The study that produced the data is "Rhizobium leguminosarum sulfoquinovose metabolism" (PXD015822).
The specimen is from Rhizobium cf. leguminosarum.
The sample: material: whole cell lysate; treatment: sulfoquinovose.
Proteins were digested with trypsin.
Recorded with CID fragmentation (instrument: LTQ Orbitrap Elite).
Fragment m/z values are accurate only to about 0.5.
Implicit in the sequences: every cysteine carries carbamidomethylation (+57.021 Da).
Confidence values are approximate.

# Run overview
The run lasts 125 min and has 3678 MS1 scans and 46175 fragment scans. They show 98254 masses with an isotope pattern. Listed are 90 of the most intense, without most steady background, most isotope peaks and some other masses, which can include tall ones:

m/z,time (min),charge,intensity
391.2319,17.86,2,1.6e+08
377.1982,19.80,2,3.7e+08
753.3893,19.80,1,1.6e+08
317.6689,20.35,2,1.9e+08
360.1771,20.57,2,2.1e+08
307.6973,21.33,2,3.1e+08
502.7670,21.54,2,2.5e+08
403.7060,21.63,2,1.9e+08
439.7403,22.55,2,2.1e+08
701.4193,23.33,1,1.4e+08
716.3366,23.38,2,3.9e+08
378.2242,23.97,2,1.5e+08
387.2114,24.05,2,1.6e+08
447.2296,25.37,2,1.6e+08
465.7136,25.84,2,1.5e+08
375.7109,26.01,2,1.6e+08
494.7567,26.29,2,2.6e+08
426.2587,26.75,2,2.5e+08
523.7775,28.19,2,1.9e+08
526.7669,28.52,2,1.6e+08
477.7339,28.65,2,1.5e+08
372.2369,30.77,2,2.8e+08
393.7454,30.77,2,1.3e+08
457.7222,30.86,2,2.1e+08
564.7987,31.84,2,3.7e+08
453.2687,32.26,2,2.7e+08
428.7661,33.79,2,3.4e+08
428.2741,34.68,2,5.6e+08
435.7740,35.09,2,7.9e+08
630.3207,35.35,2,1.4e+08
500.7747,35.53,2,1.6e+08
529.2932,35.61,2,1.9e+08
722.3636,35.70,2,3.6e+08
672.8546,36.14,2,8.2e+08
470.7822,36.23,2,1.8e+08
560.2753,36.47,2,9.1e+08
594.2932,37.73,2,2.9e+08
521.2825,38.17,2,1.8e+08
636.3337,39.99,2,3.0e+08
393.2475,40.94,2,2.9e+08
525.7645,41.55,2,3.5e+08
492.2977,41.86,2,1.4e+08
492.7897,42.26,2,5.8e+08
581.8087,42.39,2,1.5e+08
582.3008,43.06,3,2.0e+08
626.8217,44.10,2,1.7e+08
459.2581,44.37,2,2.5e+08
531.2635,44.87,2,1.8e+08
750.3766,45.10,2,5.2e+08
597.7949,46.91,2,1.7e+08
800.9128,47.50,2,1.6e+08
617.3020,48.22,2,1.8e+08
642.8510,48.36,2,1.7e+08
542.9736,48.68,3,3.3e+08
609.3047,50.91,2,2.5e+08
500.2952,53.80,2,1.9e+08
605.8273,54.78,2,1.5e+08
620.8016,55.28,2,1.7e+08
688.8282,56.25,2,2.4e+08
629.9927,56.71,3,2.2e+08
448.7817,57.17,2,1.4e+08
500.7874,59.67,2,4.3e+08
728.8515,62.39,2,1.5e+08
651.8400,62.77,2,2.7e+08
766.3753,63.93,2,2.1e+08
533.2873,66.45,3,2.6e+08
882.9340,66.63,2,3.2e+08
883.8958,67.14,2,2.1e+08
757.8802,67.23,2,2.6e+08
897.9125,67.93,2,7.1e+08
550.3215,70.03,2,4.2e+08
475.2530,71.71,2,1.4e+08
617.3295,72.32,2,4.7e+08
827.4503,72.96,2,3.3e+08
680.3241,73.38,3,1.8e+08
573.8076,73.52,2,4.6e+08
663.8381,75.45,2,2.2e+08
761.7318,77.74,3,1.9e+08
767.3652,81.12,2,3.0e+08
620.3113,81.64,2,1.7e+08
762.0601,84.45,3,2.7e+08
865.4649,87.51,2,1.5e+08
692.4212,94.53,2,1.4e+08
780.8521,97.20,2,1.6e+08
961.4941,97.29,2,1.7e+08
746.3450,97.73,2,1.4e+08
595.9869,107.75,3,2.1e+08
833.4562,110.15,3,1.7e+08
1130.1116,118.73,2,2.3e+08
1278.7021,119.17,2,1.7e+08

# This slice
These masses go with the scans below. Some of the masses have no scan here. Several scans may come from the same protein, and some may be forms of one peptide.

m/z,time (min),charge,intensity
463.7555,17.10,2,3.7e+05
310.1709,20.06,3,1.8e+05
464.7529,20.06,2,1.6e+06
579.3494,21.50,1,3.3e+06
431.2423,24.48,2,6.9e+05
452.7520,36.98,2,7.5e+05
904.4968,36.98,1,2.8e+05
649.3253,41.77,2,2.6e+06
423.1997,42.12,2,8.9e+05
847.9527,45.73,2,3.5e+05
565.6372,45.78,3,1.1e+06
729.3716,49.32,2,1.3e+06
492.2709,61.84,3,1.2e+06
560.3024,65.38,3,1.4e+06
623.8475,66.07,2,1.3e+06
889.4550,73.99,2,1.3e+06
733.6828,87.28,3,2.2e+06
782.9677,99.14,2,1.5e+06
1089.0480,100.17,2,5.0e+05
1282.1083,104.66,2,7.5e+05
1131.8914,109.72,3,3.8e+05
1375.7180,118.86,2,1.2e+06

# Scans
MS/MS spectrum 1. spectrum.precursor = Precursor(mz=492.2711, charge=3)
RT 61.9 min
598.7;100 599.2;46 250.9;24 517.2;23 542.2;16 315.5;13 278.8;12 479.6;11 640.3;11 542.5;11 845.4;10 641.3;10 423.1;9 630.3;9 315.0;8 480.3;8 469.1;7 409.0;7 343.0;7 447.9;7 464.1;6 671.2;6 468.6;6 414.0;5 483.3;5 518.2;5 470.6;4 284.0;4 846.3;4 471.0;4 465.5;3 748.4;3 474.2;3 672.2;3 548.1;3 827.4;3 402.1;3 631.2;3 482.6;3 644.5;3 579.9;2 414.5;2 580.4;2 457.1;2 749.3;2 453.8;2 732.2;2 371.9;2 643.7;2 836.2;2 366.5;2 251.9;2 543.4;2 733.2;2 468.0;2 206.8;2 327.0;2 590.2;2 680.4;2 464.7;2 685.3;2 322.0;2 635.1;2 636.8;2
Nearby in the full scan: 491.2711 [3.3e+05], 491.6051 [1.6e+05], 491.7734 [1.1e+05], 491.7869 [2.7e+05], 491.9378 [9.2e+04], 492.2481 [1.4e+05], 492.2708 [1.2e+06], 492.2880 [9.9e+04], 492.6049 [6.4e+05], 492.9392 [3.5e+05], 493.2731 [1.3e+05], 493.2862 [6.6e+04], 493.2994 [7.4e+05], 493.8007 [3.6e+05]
Fragment ions: y_3 402.1 | y_4 517.2 | y_5 630.3 | y_5++ 315.5 | y_9++ 542.2 | y_10++ 598.7 | b_2 278.8 | b_4 548.1 | b_6 732.2 | b_7 845.4 | b_7++ 423.1 | b_8++ 479.6 | b_7-H2O 827.4 | y_4 isotope 518.2 | y_5 isotope 631.2 | b_7 isotope 846.3
First choice: DYIRPSIIDNIR
Match probability: 99%
Source protein: L-glyceraldehyde 3-phosphate reductase (mgrA, A0A7Y2R9E8, Rhizobium laguerreae)

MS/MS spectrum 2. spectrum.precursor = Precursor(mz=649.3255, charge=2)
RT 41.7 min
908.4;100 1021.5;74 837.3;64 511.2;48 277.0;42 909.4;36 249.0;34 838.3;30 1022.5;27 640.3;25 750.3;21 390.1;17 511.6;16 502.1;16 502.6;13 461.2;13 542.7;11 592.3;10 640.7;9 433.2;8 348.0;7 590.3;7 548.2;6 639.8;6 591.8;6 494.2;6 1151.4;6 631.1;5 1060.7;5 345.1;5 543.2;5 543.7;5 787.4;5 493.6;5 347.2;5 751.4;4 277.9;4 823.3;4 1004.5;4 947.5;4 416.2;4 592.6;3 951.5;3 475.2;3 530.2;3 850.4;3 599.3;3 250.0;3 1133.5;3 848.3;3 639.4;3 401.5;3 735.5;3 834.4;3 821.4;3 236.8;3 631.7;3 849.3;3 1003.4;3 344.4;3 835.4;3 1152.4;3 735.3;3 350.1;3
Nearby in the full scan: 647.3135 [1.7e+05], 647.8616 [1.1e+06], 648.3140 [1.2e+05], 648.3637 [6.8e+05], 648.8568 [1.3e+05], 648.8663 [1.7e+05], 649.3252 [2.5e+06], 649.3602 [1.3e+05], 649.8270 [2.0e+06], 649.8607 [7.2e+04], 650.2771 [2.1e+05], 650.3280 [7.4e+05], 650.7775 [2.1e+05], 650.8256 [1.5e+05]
Fragment ions: y_3 347.2 | y_4 475.2 | y_5 590.3 | y_6 750.3 | y_7 837.3 | y_8 908.4 | y_9 1021.5 | y_9++ 511.2 | b_2 277.0 | b_3 390.1 | b_4 461.2 | b_5 548.2 | b_7 823.3 | b_8 951.5 | b_10 1151.4 | y_9-H2O 1003.4 | y_9-H2O++ 502.1 | b_5-H2O 530.2 | b_10-H2O 1133.5 | a_2 249.0 | a_4 433.2 | precursor-H2O++ 640.3 | y_6 isotope 751.4 | y_7 isotope 838.3 | y_8 isotope 909.4 | y_9 isotope 1022.5 | b_10 isotope 1152.4
First choice: YLIASCDQSLK
Match probability: 99%
Source protein: L-glyceraldehyde 3-phosphate reductase (mgrA, A0A7Y2R9E8, Rhizobium laguerreae)

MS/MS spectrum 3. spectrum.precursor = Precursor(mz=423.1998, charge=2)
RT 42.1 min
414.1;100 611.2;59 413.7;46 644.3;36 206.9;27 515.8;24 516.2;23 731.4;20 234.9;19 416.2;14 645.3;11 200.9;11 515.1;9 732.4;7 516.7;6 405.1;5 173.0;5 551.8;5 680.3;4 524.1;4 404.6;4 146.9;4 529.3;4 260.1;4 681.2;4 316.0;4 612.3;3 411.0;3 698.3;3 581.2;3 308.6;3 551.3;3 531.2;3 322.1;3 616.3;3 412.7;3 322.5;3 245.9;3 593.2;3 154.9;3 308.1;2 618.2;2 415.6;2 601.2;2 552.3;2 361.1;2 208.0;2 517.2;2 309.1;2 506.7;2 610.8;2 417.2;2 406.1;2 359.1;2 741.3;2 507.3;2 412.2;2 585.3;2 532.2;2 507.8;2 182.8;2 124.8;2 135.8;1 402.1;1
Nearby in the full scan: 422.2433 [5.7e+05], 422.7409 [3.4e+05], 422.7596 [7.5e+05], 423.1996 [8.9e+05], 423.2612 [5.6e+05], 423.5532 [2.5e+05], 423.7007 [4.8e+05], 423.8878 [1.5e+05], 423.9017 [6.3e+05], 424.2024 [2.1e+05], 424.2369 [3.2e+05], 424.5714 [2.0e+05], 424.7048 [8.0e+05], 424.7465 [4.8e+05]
Fragment ions: -
First choice: none found

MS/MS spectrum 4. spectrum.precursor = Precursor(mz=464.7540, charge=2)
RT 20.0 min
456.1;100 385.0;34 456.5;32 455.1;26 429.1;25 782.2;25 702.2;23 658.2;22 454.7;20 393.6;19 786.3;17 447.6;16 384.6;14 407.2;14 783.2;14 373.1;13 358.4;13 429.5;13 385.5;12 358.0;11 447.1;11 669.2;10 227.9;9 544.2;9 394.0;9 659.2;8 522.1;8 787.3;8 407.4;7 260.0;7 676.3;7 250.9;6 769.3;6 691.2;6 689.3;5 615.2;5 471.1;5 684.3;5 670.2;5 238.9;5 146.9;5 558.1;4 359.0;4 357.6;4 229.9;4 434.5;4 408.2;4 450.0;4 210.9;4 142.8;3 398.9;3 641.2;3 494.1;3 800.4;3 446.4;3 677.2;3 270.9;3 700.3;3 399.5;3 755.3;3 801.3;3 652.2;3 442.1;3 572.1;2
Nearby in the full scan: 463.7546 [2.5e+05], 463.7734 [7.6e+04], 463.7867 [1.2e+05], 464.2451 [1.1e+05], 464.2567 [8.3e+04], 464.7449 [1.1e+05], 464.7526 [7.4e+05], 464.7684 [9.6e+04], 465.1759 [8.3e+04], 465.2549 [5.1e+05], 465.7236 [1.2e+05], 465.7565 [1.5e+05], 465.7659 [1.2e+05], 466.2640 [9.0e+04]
Fragment ions: y_1 146.9 | y_2 260.0 | y_3 407.2 | y_4 544.2 | y_5 658.2 | y_6 786.3 | y_6++ 393.6 | y_7++ 429.1 | b_4 385.0 | b_5 522.1 | b_6 669.2 | b_7 782.2 | y_6-NH3 769.3 | b_6-NH3 652.2 | a_5 494.1 | precursor-H2O++ 456.1 | precursor-NH3++ 456.5 | y_5 isotope 659.2 | b_6 isotope 670.2 | b_7 isotope 783.2 | y_6 isotope 787.3
First choice: AAQNHFLK
Match probability: 99%
Source protein: L-glyceraldehyde 3-phosphate reductase (mgrA, A0A7Y2R9E8, Rhizobium laguerreae)

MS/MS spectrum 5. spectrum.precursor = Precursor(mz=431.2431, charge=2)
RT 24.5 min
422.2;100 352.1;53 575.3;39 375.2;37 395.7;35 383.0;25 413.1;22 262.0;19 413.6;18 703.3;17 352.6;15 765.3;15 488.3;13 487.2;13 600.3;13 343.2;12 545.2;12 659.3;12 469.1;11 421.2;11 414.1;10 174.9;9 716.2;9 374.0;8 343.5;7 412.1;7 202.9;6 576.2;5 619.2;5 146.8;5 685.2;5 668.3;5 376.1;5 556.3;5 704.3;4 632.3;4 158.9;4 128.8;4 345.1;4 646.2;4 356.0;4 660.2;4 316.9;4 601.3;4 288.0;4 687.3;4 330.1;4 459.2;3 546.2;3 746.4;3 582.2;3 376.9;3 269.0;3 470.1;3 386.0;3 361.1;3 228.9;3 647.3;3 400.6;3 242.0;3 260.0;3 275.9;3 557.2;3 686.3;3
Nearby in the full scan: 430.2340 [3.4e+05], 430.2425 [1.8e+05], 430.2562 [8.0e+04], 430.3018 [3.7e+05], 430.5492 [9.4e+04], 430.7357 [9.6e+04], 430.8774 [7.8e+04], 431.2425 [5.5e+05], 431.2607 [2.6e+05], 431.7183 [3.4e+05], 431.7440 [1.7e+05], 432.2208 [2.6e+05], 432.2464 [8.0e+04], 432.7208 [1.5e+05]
Fragment ions: y_2 262.0 | y_3 375.2 | y_4 488.3 | y_5 575.3 | y_6 703.3 | y_6++ 352.1 | y_7++ 395.7 | b_4 374.0 | b_5 487.2 | b_6 600.3 | b_7 687.3 | y_6-H2O 685.2 | y_6-H2O++ 343.2 | b_3-H2O 269.0 | b_4-H2O 356.0 | b_5-H2O 469.1 | b_6-H2O 582.2 | a_5 459.2 | a_7 659.3 | precursor-H2O++ 422.2 | y_3 isotope 376.1 | y_5 isotope 576.2 | b_6 isotope 601.3 | y_6 isotope 704.3
First choice: ASQSLLSR
Match probability: 99%
Source protein: Histidine ammonia-lyase (GGE66_002052, A0A7X0DU19, Rhizobium leguminosarum)

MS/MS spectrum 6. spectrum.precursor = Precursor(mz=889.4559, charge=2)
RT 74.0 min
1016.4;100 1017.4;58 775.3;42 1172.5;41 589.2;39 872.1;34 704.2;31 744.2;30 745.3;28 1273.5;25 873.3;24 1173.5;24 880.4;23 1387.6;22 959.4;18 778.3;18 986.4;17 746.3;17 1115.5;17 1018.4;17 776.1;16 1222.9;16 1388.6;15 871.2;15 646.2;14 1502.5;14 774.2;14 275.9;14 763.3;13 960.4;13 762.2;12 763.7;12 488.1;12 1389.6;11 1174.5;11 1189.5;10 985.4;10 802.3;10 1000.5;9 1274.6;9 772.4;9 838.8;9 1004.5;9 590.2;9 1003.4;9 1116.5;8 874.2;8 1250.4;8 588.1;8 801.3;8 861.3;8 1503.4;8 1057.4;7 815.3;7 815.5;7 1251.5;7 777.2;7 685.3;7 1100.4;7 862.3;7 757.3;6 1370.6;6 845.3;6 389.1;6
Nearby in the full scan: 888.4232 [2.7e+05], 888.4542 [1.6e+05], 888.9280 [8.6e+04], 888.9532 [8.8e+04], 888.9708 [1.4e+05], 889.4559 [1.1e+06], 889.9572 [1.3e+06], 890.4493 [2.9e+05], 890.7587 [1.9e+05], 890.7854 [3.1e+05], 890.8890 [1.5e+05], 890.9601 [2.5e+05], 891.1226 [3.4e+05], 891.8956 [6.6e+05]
Fragment ions: y_3 389.1 | y_5 589.2 | y_6 704.2 | y_7 775.3 | y_9 959.4 | y_10 1016.4 | y_11 1115.5 | y_12 1172.5 | y_13 1273.5 | y_14 1387.6 | y_16++ 772.4 | b_8 762.2 | b_11 1003.4 | b_13 1189.5 | y_7-H2O 757.3 | y_14-NH3 1370.6 | y_14-H2O++ 685.3 | y_16-H2O++ 763.3 | b_6-H2O 588.1 | b_7-NH3 646.2 | b_9-H2O 801.3 | b_9-NH3 802.3 | b_11-H2O 985.4 | b_11-NH3 986.4 | b_12-NH3 1057.4 | b_5-NH3 or y_4 488.1 | b_8-H2O or y_15++ 744.2 | precursor-H2O++ 880.4 | y_5 isotope 590.2 | y_7 isotope 776.1 | y_9 isotope 960.4 | y_10 isotope 1017.4 | y_11 isotope 1116.5 | y_12 isotope 1173.5 | y_13 isotope 1274.6 | y_14 isotope 1388.6
First choice: AYGVNTGVGALADTVVDR
Match probability: 99%
Source protein: Histidine ammonia-lyase (GGE66_002052, A0A7X0DU19, Rhizobium leguminosarum)

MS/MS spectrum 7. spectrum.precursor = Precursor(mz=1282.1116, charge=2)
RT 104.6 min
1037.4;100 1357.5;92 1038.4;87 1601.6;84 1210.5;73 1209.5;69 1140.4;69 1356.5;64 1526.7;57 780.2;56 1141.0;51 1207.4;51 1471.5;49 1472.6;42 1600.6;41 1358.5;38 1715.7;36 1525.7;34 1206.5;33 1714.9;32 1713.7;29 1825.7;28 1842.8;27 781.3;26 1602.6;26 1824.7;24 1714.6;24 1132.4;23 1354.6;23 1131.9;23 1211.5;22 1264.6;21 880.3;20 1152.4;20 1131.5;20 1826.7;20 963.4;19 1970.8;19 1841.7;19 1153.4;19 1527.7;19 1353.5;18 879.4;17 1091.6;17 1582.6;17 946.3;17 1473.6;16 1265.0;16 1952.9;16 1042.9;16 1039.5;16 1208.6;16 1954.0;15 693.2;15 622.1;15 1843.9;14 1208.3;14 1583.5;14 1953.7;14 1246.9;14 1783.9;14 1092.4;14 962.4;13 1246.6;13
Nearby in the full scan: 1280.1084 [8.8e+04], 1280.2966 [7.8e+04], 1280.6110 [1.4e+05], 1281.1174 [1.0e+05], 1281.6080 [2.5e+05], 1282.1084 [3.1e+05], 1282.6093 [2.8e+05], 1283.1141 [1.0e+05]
Fragment ions: -
First choice: no reliable match

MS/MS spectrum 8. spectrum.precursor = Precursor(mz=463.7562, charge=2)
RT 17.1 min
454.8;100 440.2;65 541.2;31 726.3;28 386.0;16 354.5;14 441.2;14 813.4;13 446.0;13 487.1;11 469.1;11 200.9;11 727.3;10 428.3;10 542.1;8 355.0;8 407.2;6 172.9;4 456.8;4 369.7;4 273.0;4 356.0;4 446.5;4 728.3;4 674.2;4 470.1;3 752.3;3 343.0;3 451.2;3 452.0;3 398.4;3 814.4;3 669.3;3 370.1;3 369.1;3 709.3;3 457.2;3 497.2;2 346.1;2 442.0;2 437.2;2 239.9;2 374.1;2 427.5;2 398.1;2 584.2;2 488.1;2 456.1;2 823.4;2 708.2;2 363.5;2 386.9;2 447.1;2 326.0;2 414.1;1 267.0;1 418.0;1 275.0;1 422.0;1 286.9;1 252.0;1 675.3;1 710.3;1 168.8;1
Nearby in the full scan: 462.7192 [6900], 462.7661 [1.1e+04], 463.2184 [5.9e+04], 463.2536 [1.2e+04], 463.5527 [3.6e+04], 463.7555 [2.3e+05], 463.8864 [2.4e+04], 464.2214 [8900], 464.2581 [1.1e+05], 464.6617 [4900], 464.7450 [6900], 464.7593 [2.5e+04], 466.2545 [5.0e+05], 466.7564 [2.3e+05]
Fragment ions: y_3 343.0 | y_4 440.2 | y_5 541.2 | y_6 669.3 | y_7 726.3 | y_8 813.4 | y_8++ 407.2 | b_2 200.9 | b_4 386.0 | b_5 487.1 | b_8 752.3 | y_7-NH3 709.3 | y_7-H2O++ 354.5 | b_3-H2O 239.9 | b_4-NH3 369.1 | b_5-H2O 469.1 | a_2 172.9 | precursor-H2O++ 454.8 | b_4 isotope 386.9 | y_4 isotope 441.2 | b_5 isotope 488.1 | y_5 isotope 542.1 | y_7-NH3 isotope 710.3 | y_7 isotope 727.3 | y_8 isotope 814.4
First choice: ISGQTPPAR
Match probability: 99%
Source protein: DUF1214 domain-containing protein (HFO42_20845, A0AAJ1AB04, Rhizobium leguminosarum)

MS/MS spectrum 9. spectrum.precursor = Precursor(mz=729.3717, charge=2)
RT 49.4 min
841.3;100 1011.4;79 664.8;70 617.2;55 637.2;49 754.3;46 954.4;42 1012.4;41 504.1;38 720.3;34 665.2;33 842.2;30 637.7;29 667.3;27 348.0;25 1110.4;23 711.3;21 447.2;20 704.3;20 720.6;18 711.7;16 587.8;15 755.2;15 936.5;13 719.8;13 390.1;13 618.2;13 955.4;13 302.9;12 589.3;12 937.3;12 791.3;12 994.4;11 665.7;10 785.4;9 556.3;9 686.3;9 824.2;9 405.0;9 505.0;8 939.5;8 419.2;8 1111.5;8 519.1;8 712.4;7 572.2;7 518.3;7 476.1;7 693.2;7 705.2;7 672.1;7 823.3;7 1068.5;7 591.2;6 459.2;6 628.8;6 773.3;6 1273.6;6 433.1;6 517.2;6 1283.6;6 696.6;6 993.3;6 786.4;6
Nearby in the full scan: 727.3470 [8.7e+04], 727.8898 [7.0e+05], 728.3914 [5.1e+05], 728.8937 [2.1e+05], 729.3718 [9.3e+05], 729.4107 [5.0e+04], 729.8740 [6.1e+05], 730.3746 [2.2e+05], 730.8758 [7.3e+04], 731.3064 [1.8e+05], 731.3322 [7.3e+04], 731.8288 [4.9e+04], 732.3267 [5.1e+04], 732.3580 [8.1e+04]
Fragment ions: y_2 302.9 | y_3 390.1 | y_5 667.3 | y_6 754.3 | y_7 841.3 | y_8 954.4 | y_9 1011.4 | y_10 1110.4 | y_11 1273.6 | y_11++ 637.2 | b_3 348.0 | b_4 447.2 | b_6 617.2 | b_7 704.3 | b_8 791.3 | b_10 1068.5 | b_12 1283.6 | y_7-H2O 823.3 | y_7-NH3 824.2 | y_9-H2O 993.3 | y_9-NH3 994.4 | b_7-H2O 686.3 | b_8-H2O 773.3 | b_9-H2O 936.5 | a_4 419.2 | a_5 476.1 | a_6 589.3 | y_4 or b_5 504.1 | precursor-H2O++ 720.3 | b_6 isotope 618.2 | b_7 isotope 705.2 | y_6 isotope 755.2 | y_7 isotope 842.2 | y_8 isotope 955.4 | y_9 isotope 1012.4 | y_10 isotope 1111.5
First choice: ALYVGISSYNSQR
Match probability: 99%
Source protein: L-glyceraldehyde 3-phosphate reductase (mgrA, A0A7Y2R9E8, Rhizobium laguerreae)

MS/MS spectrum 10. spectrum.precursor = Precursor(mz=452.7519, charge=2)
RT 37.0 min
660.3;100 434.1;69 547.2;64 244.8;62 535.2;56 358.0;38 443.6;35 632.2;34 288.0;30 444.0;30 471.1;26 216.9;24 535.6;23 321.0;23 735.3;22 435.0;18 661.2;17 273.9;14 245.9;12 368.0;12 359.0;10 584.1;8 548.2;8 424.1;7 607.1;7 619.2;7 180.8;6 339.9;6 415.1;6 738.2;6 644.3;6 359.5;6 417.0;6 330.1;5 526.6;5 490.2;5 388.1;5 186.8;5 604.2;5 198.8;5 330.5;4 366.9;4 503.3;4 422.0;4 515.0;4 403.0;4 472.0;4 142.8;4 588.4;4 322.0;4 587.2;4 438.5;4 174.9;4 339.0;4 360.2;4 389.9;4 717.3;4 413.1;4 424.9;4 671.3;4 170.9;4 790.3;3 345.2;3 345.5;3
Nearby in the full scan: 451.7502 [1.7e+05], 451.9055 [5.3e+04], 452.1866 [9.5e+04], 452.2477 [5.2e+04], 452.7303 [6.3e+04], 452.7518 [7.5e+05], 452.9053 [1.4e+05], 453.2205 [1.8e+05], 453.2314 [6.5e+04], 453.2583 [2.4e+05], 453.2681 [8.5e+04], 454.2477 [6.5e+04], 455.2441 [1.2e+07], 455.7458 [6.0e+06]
Fragment ions: y_3 321.0 | y_4 434.1 | y_5 547.2 | y_6 660.3 | b_2 244.8 | b_3 358.0 | b_4 471.1 | b_5 584.1 | b_6 671.3 | b_3-H2O 339.9 | a_2 216.9 | a_3 330.1 | precursor-H2O++ 443.6 | b_3 isotope 359.0 | y_4 isotope 435.0 | b_4 isotope 472.0 | y_5 isotope 548.2 | y_6 isotope 661.2
First choice: DELIISSK
Match probability: 99%
Source protein: L-glyceraldehyde 3-phosphate reductase (mgrA, A0A7Y2R9E8, Rhizobium laguerreae)

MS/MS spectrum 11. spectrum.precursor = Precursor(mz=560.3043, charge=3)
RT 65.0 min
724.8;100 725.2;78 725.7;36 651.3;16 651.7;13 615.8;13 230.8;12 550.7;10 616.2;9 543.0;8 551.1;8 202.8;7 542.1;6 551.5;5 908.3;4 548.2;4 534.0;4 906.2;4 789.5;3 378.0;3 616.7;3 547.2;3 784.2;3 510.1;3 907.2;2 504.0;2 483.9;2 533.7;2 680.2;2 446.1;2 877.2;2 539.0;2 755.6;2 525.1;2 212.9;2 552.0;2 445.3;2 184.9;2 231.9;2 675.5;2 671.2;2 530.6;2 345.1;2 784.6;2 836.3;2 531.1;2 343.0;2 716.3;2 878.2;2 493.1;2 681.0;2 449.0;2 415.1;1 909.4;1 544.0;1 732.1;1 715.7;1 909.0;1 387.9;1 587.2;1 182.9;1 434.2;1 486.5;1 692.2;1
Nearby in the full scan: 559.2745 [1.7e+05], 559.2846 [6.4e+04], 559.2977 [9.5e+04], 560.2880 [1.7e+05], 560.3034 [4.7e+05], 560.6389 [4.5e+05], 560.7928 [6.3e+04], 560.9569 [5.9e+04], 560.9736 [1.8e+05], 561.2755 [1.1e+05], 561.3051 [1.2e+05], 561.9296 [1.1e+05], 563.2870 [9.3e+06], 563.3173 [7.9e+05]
Fragment ions: y_5 547.2 | y_11++ 615.8 | y_12++ 651.3 | y_13++ 724.8 | b_2 230.8 | b_3 378.0 | b_9++ 510.1
First choice: TEFAGLRDELIISSK
Match probability: 99%
Source protein: L-glyceraldehyde 3-phosphate reductase (mgrA, A0A7Y2R9E8, Rhizobium laguerreae)

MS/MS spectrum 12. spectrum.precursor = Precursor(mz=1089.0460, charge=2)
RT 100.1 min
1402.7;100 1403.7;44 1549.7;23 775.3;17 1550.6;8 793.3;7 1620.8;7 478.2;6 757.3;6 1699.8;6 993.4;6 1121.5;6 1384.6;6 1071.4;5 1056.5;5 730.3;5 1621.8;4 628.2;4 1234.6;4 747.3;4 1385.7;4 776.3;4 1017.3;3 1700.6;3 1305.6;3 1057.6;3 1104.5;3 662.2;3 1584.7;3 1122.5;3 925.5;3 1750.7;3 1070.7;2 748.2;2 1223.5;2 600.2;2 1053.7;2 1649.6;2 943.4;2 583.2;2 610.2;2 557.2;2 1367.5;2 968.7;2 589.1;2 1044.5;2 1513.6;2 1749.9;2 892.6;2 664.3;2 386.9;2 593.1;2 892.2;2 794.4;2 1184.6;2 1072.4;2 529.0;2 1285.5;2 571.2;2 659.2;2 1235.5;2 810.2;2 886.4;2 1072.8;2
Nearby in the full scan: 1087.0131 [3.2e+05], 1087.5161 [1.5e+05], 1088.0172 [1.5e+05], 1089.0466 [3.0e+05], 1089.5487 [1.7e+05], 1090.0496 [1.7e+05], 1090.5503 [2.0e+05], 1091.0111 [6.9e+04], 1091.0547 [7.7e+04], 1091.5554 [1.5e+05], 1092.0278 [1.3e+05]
Fragment ions: y_4 478.2 | y_6 664.3 | y_7 793.3 | y_9 993.4 | y_10 1121.5 | y_11 1234.6 | y_12 1305.6 | y_13 1402.7 | y_14 1549.7 | y_15 1620.8 | b_5 557.2 | b_6 628.2 | b_9 943.4 | b_10 1056.5 | b_11 1184.6 | b_15 1584.7 | b_16 1699.8 | y_10-NH3 1104.5 | b_6-H2O 610.2 | b_7-H2O 757.3 | b_9-H2O 925.5 | a_6 600.2 | a_7 747.3 | b_7 or y_7-H2O 775.3 | y_7 isotope 794.4 | b_10 isotope 1057.6 | y_10 isotope 1122.5 | y_11 isotope 1235.5 | y_13 isotope 1403.7 | y_14 isotope 1550.6 | y_15 isotope 1621.8 | b_16 isotope 1700.6
First choice: LGAWEAFPALQTVEADPYAK
Match probability: 99%
Source protein: DUF1214 domain-containing protein (HFO42_20845, A0AAJ1AB04, Rhizobium leguminosarum)

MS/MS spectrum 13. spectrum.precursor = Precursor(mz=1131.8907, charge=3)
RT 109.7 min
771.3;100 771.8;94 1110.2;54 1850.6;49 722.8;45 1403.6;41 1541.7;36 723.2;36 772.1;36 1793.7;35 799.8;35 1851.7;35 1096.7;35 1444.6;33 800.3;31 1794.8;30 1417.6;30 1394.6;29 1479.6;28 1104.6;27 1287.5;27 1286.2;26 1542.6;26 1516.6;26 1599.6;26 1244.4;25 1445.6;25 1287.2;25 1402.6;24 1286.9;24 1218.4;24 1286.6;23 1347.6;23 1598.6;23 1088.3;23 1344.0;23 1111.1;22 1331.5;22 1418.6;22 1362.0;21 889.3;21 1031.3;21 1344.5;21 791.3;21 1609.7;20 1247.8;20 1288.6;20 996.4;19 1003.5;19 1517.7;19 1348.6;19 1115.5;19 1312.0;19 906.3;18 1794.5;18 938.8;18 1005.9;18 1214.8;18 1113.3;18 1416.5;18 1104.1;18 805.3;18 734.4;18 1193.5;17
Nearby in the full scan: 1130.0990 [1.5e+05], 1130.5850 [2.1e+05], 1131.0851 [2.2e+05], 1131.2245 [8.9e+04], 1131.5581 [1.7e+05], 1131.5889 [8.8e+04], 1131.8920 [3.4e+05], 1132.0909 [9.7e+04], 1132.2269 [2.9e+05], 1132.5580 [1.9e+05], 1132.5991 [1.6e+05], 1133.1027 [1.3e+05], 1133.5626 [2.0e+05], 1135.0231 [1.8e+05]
Fragment ions: y_6 734.4 | y_7 805.3 | y_8 906.3 | y_11 1193.5 | y_13 1347.6 | y_14 1444.6 | y_14++ 722.8 | y_15 1541.7 | y_15++ 771.3 | y_16 1598.6 | y_16++ 799.8 | y_18++ 938.8 | y_19++ 996.4 | y_20++ 1031.3 | y_21++ 1088.3 | y_24++ 1287.5 | y_28++ 1479.6 | b_11 1218.4 | b_12 1331.5 | b_13 1402.6 | b_24++ 1244.4 | b_27++ 1403.6 | b_31++ 1609.7 | y_26++ or b_27-H2O++ 1394.6 | y_13 isotope 1348.6 | y_14 isotope 1445.6 | y_15 isotope 1542.6 | y_16 isotope 1599.6
First choice: TAFDLGITHFDLAN[Deamidated]NYGPPPGSAETAFGEILR picked at isotope +1
Match probability: 50%
Other candidates: TAFDLGITHFDLANN[Deamidated]YGPPPGSAETAFGEILR picked at isotope +1 - 30%; TAFDLGITHFDLANNYGPPPGSAETAFGEILR picked at isotope +2 - 10%
The extra dalton could be deamidation or an isotope peak.
Source protein: L-glyceraldehyde 3-phosphate reductase (mgrA, A0A7Y2R9E8, Rhizobium laguerreae)

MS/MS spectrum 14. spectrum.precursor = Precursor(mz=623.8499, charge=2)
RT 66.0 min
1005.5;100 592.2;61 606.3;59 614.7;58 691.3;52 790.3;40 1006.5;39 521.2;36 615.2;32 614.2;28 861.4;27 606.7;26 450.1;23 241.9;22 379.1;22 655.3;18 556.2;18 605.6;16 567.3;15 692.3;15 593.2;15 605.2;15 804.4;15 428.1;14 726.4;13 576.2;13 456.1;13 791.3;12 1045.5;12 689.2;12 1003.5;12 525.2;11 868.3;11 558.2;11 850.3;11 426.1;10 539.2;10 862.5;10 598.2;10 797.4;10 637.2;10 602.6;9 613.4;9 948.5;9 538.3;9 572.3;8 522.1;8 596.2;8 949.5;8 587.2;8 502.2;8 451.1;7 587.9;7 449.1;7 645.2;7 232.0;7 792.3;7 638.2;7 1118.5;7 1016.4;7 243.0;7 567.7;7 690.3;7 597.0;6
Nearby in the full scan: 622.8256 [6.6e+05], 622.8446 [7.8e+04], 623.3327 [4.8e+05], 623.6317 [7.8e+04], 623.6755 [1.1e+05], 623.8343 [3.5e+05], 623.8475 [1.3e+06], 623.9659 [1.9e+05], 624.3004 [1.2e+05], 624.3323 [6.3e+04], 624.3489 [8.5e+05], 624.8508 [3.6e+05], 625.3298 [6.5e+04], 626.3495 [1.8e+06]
Fragment ions: y_2 232.0 | y_3 379.1 | y_4 450.1 | y_5 521.2 | y_6 592.2 | y_7 691.3 | y_8 804.4 | y_9 861.4 | y_10 948.5 | y_11 1005.5 | y_12++ 567.3 | b_2 241.9 | b_6 556.2 | b_7 655.3 | b_8 726.4 | b_9 797.4 | b_10 868.3 | b_5-NH3 426.1 | b_6-NH3 539.2 | b_7-H2O 637.2 | b_10-H2O 850.3 | precursor-H2O++ 614.7 | y_4 isotope 451.1 | y_5 isotope 522.1 | y_6 isotope 593.2 | y_7 isotope 692.3 | y_9 isotope 862.5 | y_11 isotope 1006.5
First choice: LQGSGLVAAAFGR
Match probability: 99%
Source protein: Histidine ammonia-lyase (GGE66_002052, A0A7X0DU19, Rhizobium leguminosarum)

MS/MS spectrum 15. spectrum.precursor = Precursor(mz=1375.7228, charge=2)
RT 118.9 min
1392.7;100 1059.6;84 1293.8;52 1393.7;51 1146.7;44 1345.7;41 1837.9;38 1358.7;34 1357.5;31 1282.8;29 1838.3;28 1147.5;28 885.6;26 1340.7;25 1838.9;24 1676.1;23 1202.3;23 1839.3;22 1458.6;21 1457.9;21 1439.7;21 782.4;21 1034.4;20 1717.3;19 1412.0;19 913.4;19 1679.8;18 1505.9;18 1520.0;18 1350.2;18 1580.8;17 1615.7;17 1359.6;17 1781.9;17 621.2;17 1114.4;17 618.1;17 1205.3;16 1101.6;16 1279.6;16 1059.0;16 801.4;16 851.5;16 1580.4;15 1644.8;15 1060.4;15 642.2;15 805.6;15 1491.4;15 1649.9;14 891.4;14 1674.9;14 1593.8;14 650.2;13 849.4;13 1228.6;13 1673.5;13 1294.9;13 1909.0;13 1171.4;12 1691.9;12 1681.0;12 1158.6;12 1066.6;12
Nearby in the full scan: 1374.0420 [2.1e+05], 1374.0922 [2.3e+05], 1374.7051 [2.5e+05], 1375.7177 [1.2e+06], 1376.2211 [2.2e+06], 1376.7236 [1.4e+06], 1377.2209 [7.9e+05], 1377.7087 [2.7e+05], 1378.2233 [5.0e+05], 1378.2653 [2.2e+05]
Fragment ions: y_6 650.2 | y_8 849.4 | y_10 1059.6 | y_11 1146.7 | y_12 1293.8 | y_13 1392.7 | y_14 1505.9 | y_16 1649.9 | y_18 1837.9 | y_23++ 1205.3 | b_8 913.4 | b_10 1101.6 | b_11 1158.6 | b_13 1358.7 | b_14 1457.9 | b_16 1691.9 | b_7-H2O 782.4 | b_13-H2O 1340.7 | b_14-H2O 1439.7 | a_8 885.6 | y_10 isotope 1060.4 | y_12 isotope 1294.9 | b_13 isotope 1359.6 | y_13 isotope 1393.7
First choice: LLDTLDEIGMGSIVFSPLAQGMLTTK
Match probability: 90%
Source protein: L-glyceraldehyde 3-phosphate reductase (mgrA, A0A7Y2R9E8, Rhizobium laguerreae)

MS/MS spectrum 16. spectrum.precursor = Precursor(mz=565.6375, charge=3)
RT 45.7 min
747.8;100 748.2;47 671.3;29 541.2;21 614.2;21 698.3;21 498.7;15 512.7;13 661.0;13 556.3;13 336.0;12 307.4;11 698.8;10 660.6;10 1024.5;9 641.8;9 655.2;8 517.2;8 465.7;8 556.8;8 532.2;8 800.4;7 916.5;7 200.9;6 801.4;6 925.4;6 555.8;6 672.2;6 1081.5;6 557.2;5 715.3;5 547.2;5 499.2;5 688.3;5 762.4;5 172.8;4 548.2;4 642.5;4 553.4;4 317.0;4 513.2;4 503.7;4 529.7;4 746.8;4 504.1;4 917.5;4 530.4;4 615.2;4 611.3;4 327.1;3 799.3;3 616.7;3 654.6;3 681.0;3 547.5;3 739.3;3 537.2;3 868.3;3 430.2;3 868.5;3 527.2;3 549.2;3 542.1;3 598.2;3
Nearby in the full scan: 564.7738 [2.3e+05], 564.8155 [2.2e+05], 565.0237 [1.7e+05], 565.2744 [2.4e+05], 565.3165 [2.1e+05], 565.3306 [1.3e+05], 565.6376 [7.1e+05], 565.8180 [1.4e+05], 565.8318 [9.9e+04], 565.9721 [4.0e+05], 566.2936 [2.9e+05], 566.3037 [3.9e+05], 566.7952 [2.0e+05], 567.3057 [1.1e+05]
Fragment ions: y_3 317.0 | y_4 430.2 | y_5 517.2 | y_6 614.2 | y_6++ 307.4 | y_7 671.3 | y_7++ 336.0 | y_11++ 529.7 | y_12++ 598.2 | y_13++ 641.8 | y_14++ 698.3 | y_15++ 747.8 | b_8 868.3 | b_9 925.4 | b_10 1024.5 | b_10++ 512.7 | b_11 1081.5 | b_11++ 541.2 | y_6 isotope 615.2 | y_7 isotope 672.2
First choice: SIVLSHACGVGPSLAAR
Match probability: 99%
Source protein: a variant or close relative of Histidine ammonia-lyase (GGE66_002052, A0A7X0DU19, Rhizobium leguminosarum)

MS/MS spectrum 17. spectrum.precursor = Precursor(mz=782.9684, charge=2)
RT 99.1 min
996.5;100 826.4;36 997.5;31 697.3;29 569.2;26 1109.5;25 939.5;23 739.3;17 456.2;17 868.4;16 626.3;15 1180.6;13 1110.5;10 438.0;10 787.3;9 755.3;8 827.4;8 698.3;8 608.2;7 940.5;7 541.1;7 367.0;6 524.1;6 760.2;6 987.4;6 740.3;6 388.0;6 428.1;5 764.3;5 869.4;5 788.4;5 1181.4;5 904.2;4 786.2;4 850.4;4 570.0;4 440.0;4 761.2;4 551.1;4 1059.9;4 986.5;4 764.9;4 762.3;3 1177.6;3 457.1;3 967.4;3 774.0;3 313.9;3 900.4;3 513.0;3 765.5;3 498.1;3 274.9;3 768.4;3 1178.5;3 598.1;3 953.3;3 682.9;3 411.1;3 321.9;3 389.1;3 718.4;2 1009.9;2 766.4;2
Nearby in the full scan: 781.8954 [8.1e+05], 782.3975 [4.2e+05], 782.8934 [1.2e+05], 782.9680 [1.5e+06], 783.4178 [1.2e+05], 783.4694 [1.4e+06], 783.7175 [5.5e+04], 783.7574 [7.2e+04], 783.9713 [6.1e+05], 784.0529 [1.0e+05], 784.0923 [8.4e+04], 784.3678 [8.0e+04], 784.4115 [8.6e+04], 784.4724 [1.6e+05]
Fragment ions: y_3 274.9 | y_4 388.0 | y_7 697.3 | y_8 826.4 | y_9 939.5 | y_10 996.5 | y_11 1109.5 | y_12 1180.6 | y_14++ 682.9 | y_15++ 718.4 | b_5 456.2 | b_6 569.2 | b_7 626.3 | b_8 739.3 | b_9 868.4 | b_12 1177.6 | b_4-H2O 367.0 | b_5-H2O 438.0 | b_7-H2O 608.2 | b_9-H2O 850.4 | a_5 428.1 | precursor-H2O++ 774.0 | b_5 isotope 457.1 | b_6 isotope 570.0 | y_7 isotope 698.3 | b_8 isotope 740.3 | y_8 isotope 827.4 | b_9 isotope 869.4 | y_9 isotope 940.5 | y_10 isotope 997.5 | y_11 isotope 1110.5 | b_12 isotope 1178.5 | y_12 isotope 1181.4
First choice: EALAAIGLEPLVLGAK
Match probability: 99%
Source protein: Histidine ammonia-lyase (GGE66_002052, A0A7X0DU19, Rhizobium leguminosarum)

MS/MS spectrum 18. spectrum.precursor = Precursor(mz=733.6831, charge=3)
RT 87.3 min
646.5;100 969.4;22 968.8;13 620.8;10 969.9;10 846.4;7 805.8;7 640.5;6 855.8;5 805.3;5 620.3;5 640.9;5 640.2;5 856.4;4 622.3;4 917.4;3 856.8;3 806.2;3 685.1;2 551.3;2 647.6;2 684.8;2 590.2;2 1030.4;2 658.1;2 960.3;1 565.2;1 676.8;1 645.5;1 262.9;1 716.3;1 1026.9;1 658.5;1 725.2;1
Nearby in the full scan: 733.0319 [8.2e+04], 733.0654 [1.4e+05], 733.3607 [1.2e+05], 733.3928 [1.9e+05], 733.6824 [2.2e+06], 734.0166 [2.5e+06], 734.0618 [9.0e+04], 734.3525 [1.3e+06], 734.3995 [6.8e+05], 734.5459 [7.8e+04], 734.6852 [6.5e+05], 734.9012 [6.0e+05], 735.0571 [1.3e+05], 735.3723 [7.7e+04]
Fragment ions: y_15++ 855.8 | y_17++ 969.4 | y_17+++ 646.5 | y_18+++ 684.8 | y_5-NH3 622.3
First choice: FDPETPLEETCGALDHIVR
Match probability: 60%
Source protein: L-glyceraldehyde 3-phosphate reductase (mgrA, A0A7Y2R9E8, Rhizobium laguerreae), if the peptide is right

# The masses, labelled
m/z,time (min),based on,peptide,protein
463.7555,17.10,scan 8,ISGQTPPAR,DUF1214 domain-containing protein (A0AAJ1AB04)
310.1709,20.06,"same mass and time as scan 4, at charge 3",AAQNHFLK,mgrA
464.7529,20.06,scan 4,AAQNHFLK,mgrA
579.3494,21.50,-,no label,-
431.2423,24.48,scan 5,ASQSLLSR,Histidine ammonia-lyase (A0A7X0DU19)
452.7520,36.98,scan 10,DELIISSK,mgrA
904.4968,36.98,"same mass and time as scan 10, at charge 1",DELIISSK,mgrA
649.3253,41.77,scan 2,YLIASCDQSLK,mgrA
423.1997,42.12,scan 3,no label,-
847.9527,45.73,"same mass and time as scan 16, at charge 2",SIVLSHACGVGPSLAAR,a variant or close relative of Histidine ammonia-lyase (A0A7X0DU19)
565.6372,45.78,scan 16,SIVLSHACGVGPSLAAR,a variant or close relative of Histidine ammonia-lyase (A0A7X0DU19)
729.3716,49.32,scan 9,ALYVGISSYNSQR,mgrA
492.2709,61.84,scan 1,DYIRPSIIDNIR,mgrA
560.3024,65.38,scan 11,TEFAGLRDELIISSK,mgrA
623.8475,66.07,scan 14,LQGSGLVAAAFGR,Histidine ammonia-lyase (A0A7X0DU19)
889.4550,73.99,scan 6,AYGVNTGVGALADTVVDR,Histidine ammonia-lyase (A0A7X0DU19)
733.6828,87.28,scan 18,FDPETPLEETCGALDHIVR (uncertain),"mgrA, if the peptide is right"
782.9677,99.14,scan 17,EALAAIGLEPLVLGAK,Histidine ammonia-lyase (A0A7X0DU19)
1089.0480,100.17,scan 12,LGAWEAFPALQTVEADPYAK,DUF1214 domain-containing protein (A0AAJ1AB04)
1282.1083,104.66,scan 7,no label,-
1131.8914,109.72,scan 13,TAFDLGITHFDLAN[Deamidated]NYGPPPGSAETAFGEILR picked at isotope +1 (uncertain),mgrA
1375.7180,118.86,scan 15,LLDTLDEIGMGSIVFSPLAQGMLTTK,mgrA

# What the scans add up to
- Scans 1, 2, 4, 9, 10, 11, 13 and 15: 8 peptides of L-glyceraldehyde 3-phosphate reductase (mgrA, A0A7Y2R9E8, Rhizobium laguerreae). These scans cover residues 51-97, 115-125, 162-174, 208-233, 244-251 and 253-264 of its 343 residues. Scan 18 may belong here too.
- Scans 5, 6, 14, 16 and 17: 5 peptides of Histidine ammonia-lyase (GGE66_002052, A0A7X0DU19, Rhizobium leguminosarum) or of its close relatives.
- Scans 8 and 12: 2 peptides of DUF1214 domain-containing protein (HFO42_20845, A0AAJ1AB04, Rhizobium leguminosarum). These scans cover residues 38-57 and 95-103 of its 195 residues.